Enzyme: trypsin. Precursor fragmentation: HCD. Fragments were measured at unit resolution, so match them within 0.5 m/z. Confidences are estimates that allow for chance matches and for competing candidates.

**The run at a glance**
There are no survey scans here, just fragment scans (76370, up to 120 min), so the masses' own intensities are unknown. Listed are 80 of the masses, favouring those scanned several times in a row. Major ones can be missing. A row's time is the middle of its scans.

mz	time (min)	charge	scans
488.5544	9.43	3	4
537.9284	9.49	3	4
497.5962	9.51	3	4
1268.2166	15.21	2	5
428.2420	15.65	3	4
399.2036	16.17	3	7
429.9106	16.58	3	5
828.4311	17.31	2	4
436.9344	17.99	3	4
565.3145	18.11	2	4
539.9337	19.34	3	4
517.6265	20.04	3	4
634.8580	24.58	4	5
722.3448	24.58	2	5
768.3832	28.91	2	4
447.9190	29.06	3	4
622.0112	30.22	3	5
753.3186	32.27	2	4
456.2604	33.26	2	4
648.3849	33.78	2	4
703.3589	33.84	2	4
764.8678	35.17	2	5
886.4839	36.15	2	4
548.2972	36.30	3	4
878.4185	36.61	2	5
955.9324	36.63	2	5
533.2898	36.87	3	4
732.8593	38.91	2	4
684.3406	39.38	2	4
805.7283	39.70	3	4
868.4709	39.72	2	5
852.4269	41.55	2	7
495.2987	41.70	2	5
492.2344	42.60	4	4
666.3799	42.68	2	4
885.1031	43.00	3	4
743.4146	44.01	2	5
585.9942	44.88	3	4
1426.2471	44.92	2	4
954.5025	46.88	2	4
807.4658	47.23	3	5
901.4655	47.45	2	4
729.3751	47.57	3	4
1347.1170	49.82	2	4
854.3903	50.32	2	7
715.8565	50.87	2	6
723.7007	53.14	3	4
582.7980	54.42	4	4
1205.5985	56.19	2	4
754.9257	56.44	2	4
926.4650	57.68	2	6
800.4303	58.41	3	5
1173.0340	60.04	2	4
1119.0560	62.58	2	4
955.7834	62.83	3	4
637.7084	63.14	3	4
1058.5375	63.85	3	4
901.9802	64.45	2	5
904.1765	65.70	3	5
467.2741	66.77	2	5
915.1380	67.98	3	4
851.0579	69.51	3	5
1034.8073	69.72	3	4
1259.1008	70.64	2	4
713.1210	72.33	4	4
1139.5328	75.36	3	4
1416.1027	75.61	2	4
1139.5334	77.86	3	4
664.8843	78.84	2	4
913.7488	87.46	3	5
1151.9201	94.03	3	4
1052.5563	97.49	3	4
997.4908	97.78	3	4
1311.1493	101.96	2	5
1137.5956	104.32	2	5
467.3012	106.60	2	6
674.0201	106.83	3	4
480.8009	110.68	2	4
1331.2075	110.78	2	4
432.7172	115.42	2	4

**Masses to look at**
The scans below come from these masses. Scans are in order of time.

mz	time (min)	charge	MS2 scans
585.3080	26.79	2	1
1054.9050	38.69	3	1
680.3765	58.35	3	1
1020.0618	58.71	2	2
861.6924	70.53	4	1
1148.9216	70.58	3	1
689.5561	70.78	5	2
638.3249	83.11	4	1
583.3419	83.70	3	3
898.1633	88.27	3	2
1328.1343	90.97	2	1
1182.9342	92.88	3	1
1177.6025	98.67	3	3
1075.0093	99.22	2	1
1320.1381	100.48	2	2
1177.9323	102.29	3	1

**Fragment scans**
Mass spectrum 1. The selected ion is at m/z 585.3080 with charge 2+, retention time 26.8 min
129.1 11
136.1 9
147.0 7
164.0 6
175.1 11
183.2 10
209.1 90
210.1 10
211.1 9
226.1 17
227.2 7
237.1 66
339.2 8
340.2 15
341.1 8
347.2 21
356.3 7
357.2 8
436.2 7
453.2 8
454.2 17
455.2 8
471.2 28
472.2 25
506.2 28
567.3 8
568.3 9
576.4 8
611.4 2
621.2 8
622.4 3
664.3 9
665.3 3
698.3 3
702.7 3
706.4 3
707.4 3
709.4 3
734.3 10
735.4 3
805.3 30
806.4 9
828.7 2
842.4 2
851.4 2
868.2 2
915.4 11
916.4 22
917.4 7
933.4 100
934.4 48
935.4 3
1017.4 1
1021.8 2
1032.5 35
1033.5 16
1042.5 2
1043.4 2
Peptide call: HVQALDLSMR, 99%
Interpreted peaks:
- 175.1: y1
- 209.1: a2
- 237.1: b2
- 347.2: b3-H2O
- 436.2: b4
- 506.2: y4
- 576.4: prec-H2O^2+
- 621.2: y5
- 622.4: y5 M+1
- 664.3: b6
- 665.3: b6 M+1
- 734.3: y6
- 735.4: y6 M+1
- 805.3: y7
- 806.4: y7 M+1
- 915.4: y8-H2O
- 916.4: y8-NH3
- 917.4: y8-NH3 M+1
- 933.4: y8
- 934.4: y8 M+1
- 1032.5: y9
- 1033.5: y9 M+1

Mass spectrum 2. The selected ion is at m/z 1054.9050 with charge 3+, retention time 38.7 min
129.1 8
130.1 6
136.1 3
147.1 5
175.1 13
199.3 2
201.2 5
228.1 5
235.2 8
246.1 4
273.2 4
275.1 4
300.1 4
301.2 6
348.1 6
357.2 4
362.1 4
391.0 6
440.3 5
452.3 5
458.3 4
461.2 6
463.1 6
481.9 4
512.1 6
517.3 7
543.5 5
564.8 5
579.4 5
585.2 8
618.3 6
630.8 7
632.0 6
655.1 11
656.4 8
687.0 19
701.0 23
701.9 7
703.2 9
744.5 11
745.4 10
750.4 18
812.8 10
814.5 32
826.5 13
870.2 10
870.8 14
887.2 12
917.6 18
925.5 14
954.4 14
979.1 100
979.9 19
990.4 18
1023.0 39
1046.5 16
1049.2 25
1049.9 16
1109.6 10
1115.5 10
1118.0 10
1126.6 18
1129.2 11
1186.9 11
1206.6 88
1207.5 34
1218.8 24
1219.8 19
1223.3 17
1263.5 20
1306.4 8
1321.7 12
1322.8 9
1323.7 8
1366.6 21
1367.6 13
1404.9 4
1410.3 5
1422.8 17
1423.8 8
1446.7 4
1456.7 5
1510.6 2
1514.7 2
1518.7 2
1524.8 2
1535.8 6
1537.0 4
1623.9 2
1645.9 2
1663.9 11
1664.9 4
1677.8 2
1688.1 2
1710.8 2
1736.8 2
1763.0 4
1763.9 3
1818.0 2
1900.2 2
Peptide call: GLKERYELHHHVQITDPAIVAAATLSHR, 90%
Interpreted peaks:
- 136.1: immonium Y
- 175.1: y1
- 512.1: y4
- 701.0: b11^2+
- 750.4: b12^2+
- 814.5: b13^2+
- 826.5: y8
- 870.8: b14^2+
- 925.5: y9
- 979.1: b16^2+
- 1049.2: prec-H2O^3+
- 1109.6: y11
- 1126.6: b9
- 1206.6: y12
- 1207.5: y12 M+1
- 1263.5: b10
- 1321.7: y13
- 1322.8: y13 M+1
- 1422.8: y14
- 1423.8: y14 M+1
- 1535.8: y15
- 1537.0: y15 M+1
- 1645.9: y16-H2O
- 1663.9: y16
- 1664.9: y16 M+1
- 1763.0: y17
- 1763.9: y17 M+1

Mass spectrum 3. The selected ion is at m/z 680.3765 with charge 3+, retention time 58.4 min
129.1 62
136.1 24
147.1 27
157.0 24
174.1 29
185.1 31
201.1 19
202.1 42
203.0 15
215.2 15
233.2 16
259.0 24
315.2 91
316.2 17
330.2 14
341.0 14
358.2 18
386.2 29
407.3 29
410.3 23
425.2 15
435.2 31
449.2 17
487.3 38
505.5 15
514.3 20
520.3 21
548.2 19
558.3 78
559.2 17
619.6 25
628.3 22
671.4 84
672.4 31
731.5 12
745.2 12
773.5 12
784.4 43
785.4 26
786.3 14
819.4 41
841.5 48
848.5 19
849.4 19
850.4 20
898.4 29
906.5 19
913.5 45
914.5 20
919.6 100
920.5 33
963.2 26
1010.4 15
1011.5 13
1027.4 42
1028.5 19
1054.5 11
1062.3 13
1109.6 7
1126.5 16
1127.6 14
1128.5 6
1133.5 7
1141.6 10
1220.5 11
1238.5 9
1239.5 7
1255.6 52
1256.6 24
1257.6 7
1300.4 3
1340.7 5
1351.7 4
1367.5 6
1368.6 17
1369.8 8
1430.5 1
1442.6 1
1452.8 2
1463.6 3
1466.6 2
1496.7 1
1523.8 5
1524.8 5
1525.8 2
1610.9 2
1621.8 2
Peptide call: NSGVIRVGDEVEILATAPAK, 99%
Interpreted peaks:
- 129.1: y1-H2O
- 147.1: y1
- 174.1: a2
- 201.1: y2-NH3
- 202.1: b2
- 259.0: b3
- 315.2: y3
- 341.0: b4-NH3
- 358.2: b4
- 386.2: y4
- 487.3: y5
- 514.3: b10^2+
- 558.3: y6
- 559.2: y6 M+1
- 628.3: b12^2+
- 671.4: y7
- 672.4: y7 M+1
- 784.4: y8
- 785.4: y8 M+1
- 841.5: y16^2+
- 898.4: b9
- 913.5: y9
- 914.5: y9 M+1
- 919.6: y18^2+
- 963.2: y19^2+
- 1010.4: b10-NH3
- 1027.4: b10
- 1028.5: b10 M+1
- 1109.6: b11-NH3
- 1126.5: b11
- 1127.6: b11 M+1
- 1141.6: y11
- 1255.6: b12
- 1351.7: b13-NH3
- 1368.6: b13
- 1369.8: b13 M+1
- 1524.8: a15

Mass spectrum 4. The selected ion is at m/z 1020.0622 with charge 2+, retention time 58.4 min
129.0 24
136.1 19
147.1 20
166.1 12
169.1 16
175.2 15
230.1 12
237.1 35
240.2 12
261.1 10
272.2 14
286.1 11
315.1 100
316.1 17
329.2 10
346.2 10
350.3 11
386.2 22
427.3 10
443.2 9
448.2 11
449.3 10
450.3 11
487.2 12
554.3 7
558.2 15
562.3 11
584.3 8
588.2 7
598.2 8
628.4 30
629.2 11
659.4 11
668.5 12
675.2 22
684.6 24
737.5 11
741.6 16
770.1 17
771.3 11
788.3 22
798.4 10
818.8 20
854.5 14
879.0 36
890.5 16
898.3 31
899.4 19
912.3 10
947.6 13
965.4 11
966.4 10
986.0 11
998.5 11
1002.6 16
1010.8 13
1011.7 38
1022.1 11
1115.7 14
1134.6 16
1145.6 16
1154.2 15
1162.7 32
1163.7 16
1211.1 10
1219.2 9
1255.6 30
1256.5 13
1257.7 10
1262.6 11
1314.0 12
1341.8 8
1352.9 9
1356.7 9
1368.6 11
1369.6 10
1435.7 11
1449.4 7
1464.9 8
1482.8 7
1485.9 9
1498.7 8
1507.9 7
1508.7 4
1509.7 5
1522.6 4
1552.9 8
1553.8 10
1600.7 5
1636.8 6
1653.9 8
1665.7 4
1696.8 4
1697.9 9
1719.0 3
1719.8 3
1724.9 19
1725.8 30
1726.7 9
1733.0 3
Same neutral mass as scan 3, at another charge and at about the same time. The peaks in common include scan 3's b12, b12^2+, b13, y1, y3, y4, y5 and y6.
Peptide call: NSGVIRVGDEVEILATAPAK, 99%
Interpreted peaks:
- 129.0: y1-H2O
- 147.1: y1
- 315.1: y3
- 386.2: y4
- 443.2: a5
- 487.2: y5
- 558.2: y6
- 628.4: b12^2+
- 898.3: b9
- 899.4: b9 M+1
- 1255.6: b12
- 1368.6: b13
- 1369.6: b13 M+1
- 1552.9: b15
- 1636.8: b16-NH3
- 1653.9: b16
- 1696.8: a17
- 1724.9: b17

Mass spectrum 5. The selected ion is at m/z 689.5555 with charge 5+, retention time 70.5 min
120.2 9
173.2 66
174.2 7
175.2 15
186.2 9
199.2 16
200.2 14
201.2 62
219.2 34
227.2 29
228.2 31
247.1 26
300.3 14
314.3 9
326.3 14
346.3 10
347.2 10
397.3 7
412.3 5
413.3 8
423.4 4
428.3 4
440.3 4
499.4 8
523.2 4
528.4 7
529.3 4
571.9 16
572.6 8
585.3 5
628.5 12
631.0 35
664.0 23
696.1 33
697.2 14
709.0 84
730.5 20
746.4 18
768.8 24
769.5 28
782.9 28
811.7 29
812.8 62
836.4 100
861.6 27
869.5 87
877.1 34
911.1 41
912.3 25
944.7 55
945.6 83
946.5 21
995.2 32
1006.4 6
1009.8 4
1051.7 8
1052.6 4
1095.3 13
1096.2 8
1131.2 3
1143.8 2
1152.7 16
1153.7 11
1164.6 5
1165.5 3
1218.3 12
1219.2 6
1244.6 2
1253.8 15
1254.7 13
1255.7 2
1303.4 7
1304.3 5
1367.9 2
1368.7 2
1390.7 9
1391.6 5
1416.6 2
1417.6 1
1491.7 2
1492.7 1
Peptide call: SLVQANPEVAMDSIVHMTQHISPTQRAEVVR, 99%
Interpreted peaks:
- 173.2: a2
- 175.2: y1
- 201.2: b2
- 300.3: b3
- 428.3: b4
- 499.4: b5
- 528.4: y9^2+
- 571.9: y10^2+
- 628.5: y11^2+ or b12^2+
- 631.0: y16^3+
- 664.0: y17^3+
- 730.5: b20^3+ or y19^3+
- 768.8: y20^3+ or b15-H2O^2+
- 811.7: y14^2+
- 812.8: y21^3+
- 836.4: y22^3+
- 869.5: y23^3+
- 877.1: y15^2+
- 944.7: y25^3+
- 945.6: y16^2+
- 995.2: y17^2+
- 1006.4: y27^3+
- 1051.7: y18^2+
- 1095.3: y19^2+ or b20^2+
- 1152.7: y20^2+
- 1218.3: y21^2+
- 1244.6: y22-H2O^2+
- 1253.8: y22^2+
- 1303.4: y23^2+
- 1367.9: y24^2+

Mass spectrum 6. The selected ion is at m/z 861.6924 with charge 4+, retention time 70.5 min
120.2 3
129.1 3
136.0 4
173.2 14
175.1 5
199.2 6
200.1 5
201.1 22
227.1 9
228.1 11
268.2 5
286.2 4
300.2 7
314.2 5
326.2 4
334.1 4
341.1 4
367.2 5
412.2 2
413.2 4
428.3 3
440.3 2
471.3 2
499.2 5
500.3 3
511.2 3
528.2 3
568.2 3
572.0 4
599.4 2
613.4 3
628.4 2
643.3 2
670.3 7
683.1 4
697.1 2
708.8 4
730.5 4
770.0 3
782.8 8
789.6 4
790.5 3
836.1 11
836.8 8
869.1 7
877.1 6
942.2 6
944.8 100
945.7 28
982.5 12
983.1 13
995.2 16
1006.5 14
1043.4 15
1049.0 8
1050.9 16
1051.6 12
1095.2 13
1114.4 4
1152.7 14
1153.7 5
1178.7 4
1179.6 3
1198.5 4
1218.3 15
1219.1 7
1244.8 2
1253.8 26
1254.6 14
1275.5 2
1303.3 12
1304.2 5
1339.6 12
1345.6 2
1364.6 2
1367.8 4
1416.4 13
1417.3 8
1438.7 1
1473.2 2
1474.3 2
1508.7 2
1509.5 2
Same neutral mass as scan 5, at another charge and at about the same time. Recurring here: scan 5's y20^2+, y21^2+, y22^2+, y22^3+, y23^2+, y24^2+, y25^3+ and y27^3+.
Peptide call: SLVQANPEVAMDSIVHMTQHISPTQRAEVVR, 99%
Interpreted peaks:
- 173.2: a2
- 175.1: y1
- 201.1: b2
- 300.2: b3
- 428.3: b4
- 499.2: b5
- 572.0: y10^2+
- 613.4: b6
- 697.1: y12^2+
- 836.1: y22^3+
- 877.1: y15^2+
- 944.8: y25^3+
- 982.5: y26^3+
- 995.2: y17^2+
- 1006.5: y27^3+
- 1051.6: y18^2+
- 1095.2: y19^2+ or b20^2+
- 1152.7: y20^2+
- 1218.3: y21^2+
- 1253.8: y22^2+
- 1303.3: y23^2+
- 1367.8: y24^2+
- 1416.4: y25^2+

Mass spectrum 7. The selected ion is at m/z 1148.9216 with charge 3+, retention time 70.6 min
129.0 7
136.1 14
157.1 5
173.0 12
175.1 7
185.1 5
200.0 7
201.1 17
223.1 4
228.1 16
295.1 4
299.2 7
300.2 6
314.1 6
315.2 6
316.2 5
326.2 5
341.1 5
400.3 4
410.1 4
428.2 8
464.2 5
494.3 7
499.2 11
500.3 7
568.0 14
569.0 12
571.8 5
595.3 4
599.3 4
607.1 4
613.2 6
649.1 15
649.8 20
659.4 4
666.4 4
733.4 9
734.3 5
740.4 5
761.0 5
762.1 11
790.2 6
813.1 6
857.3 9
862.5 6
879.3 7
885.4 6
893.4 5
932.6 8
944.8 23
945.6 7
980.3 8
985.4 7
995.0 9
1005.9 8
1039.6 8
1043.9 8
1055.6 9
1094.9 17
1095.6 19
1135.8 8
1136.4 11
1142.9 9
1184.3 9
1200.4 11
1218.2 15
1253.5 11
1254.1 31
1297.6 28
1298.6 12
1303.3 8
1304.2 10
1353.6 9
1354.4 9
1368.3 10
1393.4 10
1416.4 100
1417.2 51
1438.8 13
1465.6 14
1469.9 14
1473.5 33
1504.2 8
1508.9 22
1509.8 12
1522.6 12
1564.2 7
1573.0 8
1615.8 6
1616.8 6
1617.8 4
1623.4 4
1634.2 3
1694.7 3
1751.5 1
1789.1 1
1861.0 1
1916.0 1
Peptide call: SLVQANPEVAMDSIVHMTQHISPTQRAEVVR isolated at M+1, 90%
Interpreted peaks:
- 157.1: y1-H2O
- 173.0: a2
- 175.1: y1
- 201.1: b2
- 400.3: a4
- 428.2: b4
- 499.2: b5
- 571.8: y10^2+
- 595.3: b6-H2O
- 613.2: b6
- 761.0: y13^2+
- 857.3: y7 or b24-H2O^3+
- 944.8: y25^3+
- 995.0: y17^2+
- 1055.6: y9
- 1094.9: b20^2+ or y19^2+
- 1218.2: y21^2+
- 1253.5: y22^2+
- 1303.3: y23^2+
- 1416.4: y25^2+
- 1438.8: b14-NH3
- 1473.5: y26^2+
- 1508.9: y27^2+
- 1573.0: y28^2+

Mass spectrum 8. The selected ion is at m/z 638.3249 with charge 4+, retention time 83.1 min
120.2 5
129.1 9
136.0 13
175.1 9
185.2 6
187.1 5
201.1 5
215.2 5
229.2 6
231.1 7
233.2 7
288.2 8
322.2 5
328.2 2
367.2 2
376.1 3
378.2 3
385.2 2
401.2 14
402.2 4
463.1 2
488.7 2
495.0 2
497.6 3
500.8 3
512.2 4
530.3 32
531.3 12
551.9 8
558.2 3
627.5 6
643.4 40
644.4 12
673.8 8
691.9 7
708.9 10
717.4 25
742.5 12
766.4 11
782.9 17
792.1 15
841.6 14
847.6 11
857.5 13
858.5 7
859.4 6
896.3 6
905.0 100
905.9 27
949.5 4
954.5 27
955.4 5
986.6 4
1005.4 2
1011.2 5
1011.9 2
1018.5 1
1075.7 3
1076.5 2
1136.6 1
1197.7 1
Peptide call: YNPGRVSRGDMLSMEDVLEILR, 99%
Interpreted peaks:
- 136.0: immonium Y
- 175.1: y1
- 201.1: y3^2+
- 288.2: y2
- 322.2: y5^2+
- 401.2: y3
- 402.2: y3 M+1
- 512.2: y4-H2O
- 530.3: y4
- 531.3: y4 M+1
- 551.9: b10^2+
- 643.4: y5
- 644.4: y5 M+1
- 673.8: b12^2+
- 717.4: b13^2+
- 742.5: y6
- 847.6: b15^2+
- 857.5: y7
- 858.5: y7 M+1
- 905.0: b16^2+
- 954.5: b17^2+
- 986.6: y8
- 1011.2: b18^2+

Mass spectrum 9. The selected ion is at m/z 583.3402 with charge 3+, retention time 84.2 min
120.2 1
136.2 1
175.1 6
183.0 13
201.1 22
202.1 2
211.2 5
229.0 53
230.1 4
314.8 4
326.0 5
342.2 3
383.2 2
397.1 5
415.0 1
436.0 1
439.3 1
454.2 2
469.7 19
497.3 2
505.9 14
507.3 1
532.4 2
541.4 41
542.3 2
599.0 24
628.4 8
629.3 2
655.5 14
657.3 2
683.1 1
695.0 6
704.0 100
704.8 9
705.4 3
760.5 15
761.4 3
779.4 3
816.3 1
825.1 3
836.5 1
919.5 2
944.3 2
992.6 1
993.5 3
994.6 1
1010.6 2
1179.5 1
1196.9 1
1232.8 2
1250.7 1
Peptide call: VEIPIDAPGIDALLRR, 99%
Interpreted peaks:
- 175.1: y1
- 201.1: a2
- 211.2: b2-H2O
- 229.0: b2
- 314.8: y5^2+
- 342.2: b3
- 469.7: y13^3+
- 505.9: y9^2+
- 541.4: y10^2+
- 599.0: y11^2+
- 628.4: y5
- 629.3: y5 M+1
- 655.5: y12^2+
- 695.0: y13-H2O^2+
- 704.0: y13^2+
- 760.5: y14^2+
- 825.1: y15^2+
- 993.5: y9-NH3
- 994.6: y9-NH3 M+1
- 1010.6: y9

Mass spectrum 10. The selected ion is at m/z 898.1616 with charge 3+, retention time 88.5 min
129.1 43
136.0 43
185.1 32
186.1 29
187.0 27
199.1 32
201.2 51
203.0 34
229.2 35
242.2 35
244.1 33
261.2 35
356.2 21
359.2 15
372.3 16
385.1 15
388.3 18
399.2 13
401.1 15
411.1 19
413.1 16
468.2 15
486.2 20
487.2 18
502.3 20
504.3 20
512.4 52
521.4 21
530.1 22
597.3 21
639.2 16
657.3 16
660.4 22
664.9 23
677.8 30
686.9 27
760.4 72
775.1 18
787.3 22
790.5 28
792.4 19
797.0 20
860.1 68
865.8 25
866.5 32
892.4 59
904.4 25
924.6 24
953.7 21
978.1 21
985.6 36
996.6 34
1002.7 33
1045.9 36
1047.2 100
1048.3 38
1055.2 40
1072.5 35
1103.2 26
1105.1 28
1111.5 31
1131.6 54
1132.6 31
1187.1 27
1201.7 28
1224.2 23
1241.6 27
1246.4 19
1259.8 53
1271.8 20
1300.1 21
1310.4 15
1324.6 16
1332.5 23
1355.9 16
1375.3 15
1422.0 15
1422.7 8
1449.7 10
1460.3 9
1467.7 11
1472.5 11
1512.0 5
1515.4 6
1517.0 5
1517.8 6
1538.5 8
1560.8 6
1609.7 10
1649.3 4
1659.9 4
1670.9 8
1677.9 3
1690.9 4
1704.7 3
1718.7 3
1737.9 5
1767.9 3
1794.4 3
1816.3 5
Peptide call: no confident match

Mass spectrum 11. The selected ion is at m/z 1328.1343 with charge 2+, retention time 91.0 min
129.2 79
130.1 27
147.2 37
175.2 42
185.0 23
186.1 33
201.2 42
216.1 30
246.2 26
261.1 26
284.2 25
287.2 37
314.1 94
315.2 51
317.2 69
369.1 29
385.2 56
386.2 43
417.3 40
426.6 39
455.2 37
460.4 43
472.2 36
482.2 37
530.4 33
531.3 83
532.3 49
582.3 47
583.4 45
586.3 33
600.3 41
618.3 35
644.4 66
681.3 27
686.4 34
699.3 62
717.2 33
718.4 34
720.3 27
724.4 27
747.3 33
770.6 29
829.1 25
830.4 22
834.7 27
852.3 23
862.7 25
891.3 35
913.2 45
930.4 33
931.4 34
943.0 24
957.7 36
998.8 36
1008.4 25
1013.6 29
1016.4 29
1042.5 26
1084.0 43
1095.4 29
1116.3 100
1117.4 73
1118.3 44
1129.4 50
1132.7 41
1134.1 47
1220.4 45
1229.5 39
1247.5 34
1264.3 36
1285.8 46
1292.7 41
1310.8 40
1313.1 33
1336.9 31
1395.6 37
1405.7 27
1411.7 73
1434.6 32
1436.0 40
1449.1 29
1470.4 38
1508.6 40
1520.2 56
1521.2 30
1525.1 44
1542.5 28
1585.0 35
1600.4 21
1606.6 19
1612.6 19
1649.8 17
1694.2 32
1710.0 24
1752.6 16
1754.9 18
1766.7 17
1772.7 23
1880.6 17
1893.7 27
Peptide call: SLIASQVWDM(ox)NFDSDTNAIDVAVK, 90%; alternatively SLIASQVW(ox)DMNFDSDTNAIDVAVK, 5%
Too few site-determining ions to place the modification firmly.
Interpreted peaks under the best match:
- 147.2: y1
- 201.2: b2
- 246.2: y2
- 314.1: b3
- 317.2: y3
- 385.2: b4
- 472.2: b5
- 531.3: y5
- 582.3: b6-H2O
- 600.3: b6
- 644.4: y6
- 681.3: b7-H2O
- 699.3: b7
- 930.4: y9
- 1247.5: y12
- 1508.6: y14
- 1752.6: y16-H2O

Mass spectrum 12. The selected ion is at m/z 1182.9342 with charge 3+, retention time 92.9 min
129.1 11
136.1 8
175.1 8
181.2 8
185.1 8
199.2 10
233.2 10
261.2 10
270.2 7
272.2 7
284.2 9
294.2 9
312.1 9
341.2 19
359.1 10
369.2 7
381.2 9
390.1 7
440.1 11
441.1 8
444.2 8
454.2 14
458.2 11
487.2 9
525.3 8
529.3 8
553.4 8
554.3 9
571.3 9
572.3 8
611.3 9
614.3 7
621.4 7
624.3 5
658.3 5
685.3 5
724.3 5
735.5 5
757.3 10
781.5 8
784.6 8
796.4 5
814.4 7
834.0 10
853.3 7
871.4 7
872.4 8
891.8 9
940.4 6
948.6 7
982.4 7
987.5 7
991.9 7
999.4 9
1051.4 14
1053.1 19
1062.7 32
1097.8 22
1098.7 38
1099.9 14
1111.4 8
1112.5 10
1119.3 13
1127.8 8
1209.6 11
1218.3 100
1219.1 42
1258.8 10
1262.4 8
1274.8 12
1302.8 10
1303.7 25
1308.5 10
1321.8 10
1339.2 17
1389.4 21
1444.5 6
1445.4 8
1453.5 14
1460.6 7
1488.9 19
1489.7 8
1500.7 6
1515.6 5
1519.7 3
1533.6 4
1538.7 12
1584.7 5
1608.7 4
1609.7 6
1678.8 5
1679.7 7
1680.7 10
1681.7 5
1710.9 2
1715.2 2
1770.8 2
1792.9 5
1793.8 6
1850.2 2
Peptide call: IASSIVAQTAGIPTLPW(ox)SGSGLRVDWQENDFSK, 50%; alternatively IASSIVAQTAGIPTLPWSGSGLRVDW(ox)QENDFSK, 15%
Too few site-determining ions to place the modification firmly.
Interpreted peaks under the best match:
- 129.1: y1-H2O
- 185.1: b2
- 272.2: b3
- 341.2: b4-H2O
- 359.1: b4
- 381.2: y3
- 444.2: a5
- 454.2: b5-H2O
- 553.4: b6-H2O
- 571.3: b6
- 624.3: b7-H2O
- 871.4: b9
- 999.4: b11
- 1062.7: y18^2+ or b22^2+
- 1112.5: b12
- 1119.3: y19^2+
- 1209.6: b13
- 1218.3: y21^2+
- 1274.8: y22^2+
- 1389.4: y25^2+
- 1453.5: y26^2+
- 1488.9: y27^2+
- 1519.7: y12-NH3
- 1538.7: y28^2+
- 1680.7: y14
- 1681.7: y14 M+1
- 1792.9: b18-NH3
- 1793.8: b18-NH3 M+1

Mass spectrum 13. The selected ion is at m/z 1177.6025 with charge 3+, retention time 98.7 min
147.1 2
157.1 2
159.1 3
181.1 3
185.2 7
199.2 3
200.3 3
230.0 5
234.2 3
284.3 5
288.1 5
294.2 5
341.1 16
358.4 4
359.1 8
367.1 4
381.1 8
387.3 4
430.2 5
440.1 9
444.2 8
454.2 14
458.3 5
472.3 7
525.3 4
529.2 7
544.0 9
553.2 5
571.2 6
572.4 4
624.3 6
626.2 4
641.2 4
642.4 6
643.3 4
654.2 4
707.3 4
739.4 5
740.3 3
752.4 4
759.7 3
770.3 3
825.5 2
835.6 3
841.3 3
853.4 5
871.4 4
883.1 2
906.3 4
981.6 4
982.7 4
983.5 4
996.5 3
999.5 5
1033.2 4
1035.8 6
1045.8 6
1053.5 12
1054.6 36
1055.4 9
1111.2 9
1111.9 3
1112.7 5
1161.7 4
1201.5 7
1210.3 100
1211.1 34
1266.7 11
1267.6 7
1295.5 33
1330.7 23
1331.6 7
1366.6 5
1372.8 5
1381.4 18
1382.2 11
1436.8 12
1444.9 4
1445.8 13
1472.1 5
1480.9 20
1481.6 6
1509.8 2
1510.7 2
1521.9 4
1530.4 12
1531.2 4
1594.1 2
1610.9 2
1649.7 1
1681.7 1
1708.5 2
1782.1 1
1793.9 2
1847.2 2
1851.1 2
Peptide call: IASSIVAQTAGIPTLPWSGSGLRVDWQENDFSK, 99%
Interpreted peaks:
- 147.1: y1
- 157.1: a2
- 159.1: immonium W
- 185.2: b2
- 234.2: y2
- 341.1: b4-H2O
- 359.1: b4
- 381.1: y3
- 454.2: b5-H2O
- 472.3: b5
- 553.2: b6-H2O
- 571.2: b6
- 624.3: b7-H2O
- 642.4: b7
- 739.4: y6
- 770.3: b8
- 853.4: b9-H2O
- 871.4: b9
- 999.5: b11
- 1053.5: y8
- 1054.6: y18^2+ or b22^2+
- 1111.2: y19^2+
- 1112.7: b12
- 1161.7: y20^2+
- 1210.3: y21^2+
- 1266.7: y22^2+
- 1295.5: y23^2+
- 1330.7: y24^2+
- 1381.4: y25^2+
- 1480.9: y27^2+
- 1530.4: y28^2+
- 1793.9: b18

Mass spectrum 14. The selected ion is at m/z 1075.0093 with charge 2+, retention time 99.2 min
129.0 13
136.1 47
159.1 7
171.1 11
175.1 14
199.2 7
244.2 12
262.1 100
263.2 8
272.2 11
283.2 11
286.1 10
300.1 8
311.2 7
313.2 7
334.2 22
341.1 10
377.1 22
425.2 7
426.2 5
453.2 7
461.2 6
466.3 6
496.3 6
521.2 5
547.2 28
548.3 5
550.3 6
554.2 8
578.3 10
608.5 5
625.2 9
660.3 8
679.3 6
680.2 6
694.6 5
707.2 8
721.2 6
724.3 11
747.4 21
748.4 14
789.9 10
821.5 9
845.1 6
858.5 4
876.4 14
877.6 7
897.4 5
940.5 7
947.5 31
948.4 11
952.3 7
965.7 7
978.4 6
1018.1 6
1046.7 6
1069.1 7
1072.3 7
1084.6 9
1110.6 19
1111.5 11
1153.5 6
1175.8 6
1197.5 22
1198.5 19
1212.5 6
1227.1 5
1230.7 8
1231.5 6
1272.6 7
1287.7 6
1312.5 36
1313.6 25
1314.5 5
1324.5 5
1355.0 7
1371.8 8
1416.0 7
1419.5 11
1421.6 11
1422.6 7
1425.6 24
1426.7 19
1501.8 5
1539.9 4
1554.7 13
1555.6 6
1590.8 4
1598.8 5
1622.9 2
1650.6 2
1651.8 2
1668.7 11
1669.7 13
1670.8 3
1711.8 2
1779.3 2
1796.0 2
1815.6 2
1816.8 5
Peptide call: VAYFNELDSYAESLGLN(deam)SR, 99%
Interpreted peaks:
- 136.1: immonium Y
- 171.1: b2
- 175.1: y1
- 244.2: y2-H2O
- 262.1: y2
- 334.2: b3
- 377.1: y3
- 453.2: a4
- 547.2: y5
- 548.3: y5 M+1
- 578.3: b5-NH3
- 660.3: y6
- 707.2: b6-NH3
- 724.3: b6
- 747.4: y7
- 858.5: y8-H2O
- 876.4: y8
- 877.6: y8 M+1
- 947.5: y9
- 948.4: y9 M+1
- 952.3: b8
- 1110.6: y10
- 1111.5: y10 M+1
- 1197.5: y11
- 1198.5: y11 M+1
- 1312.5: y12
- 1313.6: y12 M+1
- 1425.6: y13
- 1426.7: y13 M+1
- 1554.7: y14
- 1555.6: y14 M+1
- 1650.6: y15-H2O
- 1651.8: y15-NH3
- 1668.7: y15
- 1669.7: y15 M+1

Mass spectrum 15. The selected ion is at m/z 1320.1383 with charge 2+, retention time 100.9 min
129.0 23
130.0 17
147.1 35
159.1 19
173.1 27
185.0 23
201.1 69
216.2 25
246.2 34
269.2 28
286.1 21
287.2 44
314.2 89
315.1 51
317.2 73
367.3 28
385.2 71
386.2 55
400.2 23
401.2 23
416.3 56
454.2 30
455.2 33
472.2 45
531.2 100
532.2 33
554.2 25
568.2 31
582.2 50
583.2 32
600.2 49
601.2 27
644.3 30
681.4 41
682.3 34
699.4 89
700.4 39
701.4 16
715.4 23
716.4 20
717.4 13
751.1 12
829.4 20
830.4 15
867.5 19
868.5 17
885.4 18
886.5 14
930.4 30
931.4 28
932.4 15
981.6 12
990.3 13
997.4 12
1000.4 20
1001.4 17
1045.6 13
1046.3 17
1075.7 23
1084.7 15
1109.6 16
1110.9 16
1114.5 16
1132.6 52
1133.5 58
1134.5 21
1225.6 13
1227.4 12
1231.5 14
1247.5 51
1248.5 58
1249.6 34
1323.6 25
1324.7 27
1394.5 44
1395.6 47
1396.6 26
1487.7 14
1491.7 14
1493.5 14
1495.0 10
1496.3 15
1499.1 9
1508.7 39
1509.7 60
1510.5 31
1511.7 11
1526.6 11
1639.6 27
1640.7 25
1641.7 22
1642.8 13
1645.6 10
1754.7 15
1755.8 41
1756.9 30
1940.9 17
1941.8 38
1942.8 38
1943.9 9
Relative to scan 11, this peptide measures about 15.99 Da lighter. Shared peaks include that scan's y1, y2, y3, y5, y6, y9, y12 and y14.
Peptide call: SLIASQVWDMNFDSDTNAIDVAVK, 99%
Interpreted peaks:
- 129.0: y1-H2O
- 147.1: y1
- 159.1: immonium W
- 173.1: a2
- 201.1: b2
- 246.2: y2
- 286.1: a3
- 314.2: b3
- 317.2: y3
- 367.3: b4-H2O
- 385.2: b4
- 416.3: y4
- 454.2: b5-H2O
- 472.2: b5
- 531.2: y5
- 532.2: y5 M+1
- 582.2: b6-H2O
- 600.2: b6
- 644.3: y6
- 681.4: b7-H2O
- 699.4: b7
- 700.4: b7 M+1
- 715.4: y7
- 829.4: y8
- 867.5: b8-H2O
- 885.4: b8
- 930.4: y9
- 1000.4: b9
- 1045.6: y10
- 1084.7: y19^2+
- 1114.5: b10-NH3
- 1132.6: y11
- 1247.5: y12
- 1394.5: y13
- 1395.6: y13 M+1
- 1491.7: y14-NH3
- 1508.7: y14
- 1639.6: y15
- 1640.7: y15 M+1
- 1754.7: y16
- 1940.9: y17

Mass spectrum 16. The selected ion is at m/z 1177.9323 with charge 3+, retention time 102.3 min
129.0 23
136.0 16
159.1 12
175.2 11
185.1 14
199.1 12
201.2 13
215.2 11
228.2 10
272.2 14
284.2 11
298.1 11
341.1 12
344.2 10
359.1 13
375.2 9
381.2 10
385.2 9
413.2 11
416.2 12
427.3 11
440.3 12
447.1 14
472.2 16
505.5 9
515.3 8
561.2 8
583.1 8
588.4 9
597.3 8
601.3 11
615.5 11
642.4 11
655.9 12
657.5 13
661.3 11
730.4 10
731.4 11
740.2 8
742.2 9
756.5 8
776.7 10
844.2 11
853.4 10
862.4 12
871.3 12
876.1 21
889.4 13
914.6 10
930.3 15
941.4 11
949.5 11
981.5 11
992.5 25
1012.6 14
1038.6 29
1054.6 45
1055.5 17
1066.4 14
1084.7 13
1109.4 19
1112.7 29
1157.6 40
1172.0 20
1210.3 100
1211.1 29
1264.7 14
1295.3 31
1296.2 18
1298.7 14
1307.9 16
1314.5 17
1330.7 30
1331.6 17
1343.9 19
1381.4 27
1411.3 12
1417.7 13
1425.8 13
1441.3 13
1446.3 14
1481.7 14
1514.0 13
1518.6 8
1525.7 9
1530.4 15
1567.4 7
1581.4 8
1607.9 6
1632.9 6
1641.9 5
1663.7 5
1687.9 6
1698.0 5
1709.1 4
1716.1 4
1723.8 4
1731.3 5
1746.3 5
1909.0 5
Peptide call: IASSIVAQTAGIPTLPWSGSGLRVDWQEN(deam)DFSK, 45%; alternatively IASSIVAQTAGIPTLPWSGSGLRVDWQENDFSK isolated at M+1, 40%
The extra dalton could be deamidation or an isotope peak.
Interpreted peaks under the best match:
- 159.1: immonium W
- 185.1: b2
- 272.2: b3
- 341.1: b4-H2O
- 359.1: b4
- 381.2: y3
- 472.2: b5
- 642.4: b7
- 740.2: y6
- 981.5: b11-H2O
- 1054.6: y8 or b22^2+
- 1084.7: a12
- 1112.7: b12
- 1172.0: prec-H2O^3+
- 1210.3: y21^2+
- 1295.3: y23^2+
- 1330.7: y24^2+
- 1481.7: y27^2+
- 1518.6: b29^2+
- 1567.4: b30-H2O^2+
- 1663.7: y14-H2O

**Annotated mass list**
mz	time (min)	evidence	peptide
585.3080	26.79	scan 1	HVQALDLSMR
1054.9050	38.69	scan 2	GLKERYELHHHVQITDPAIVAAATLSHR
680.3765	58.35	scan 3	NSGVIRVGDEVEILATAPAK
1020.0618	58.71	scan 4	NSGVIRVGDEVEILATAPAK
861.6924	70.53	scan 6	SLVQANPEVAMDSIVHMTQHISPTQRAEVVR
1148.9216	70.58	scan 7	SLVQANPEVAMDSIVHMTQHISPTQRAEVVR isolated at M+1
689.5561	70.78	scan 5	SLVQANPEVAMDSIVHMTQHISPTQRAEVVR
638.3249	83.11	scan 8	YNPGRVSRGDMLSMEDVLEILR
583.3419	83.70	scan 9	VEIPIDAPGIDALLRR
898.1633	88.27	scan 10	not assigned
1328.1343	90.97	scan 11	SLIASQVWDM(ox)NFDSDTNAIDVAVK (site uncertain)
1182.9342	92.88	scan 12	IASSIVAQTAGIPTLPW(ox)SGSGLRVDWQENDFSK (uncertain)
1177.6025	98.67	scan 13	IASSIVAQTAGIPTLPWSGSGLRVDWQENDFSK
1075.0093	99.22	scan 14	VAYFNELDSYAESLGLN(deam)SR
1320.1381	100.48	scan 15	SLIASQVWDMNFDSDTNAIDVAVK
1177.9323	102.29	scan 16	IASSIVAQTAGIPTLPWSGSGLRVDWQEN(deam)DFSK (uncertain)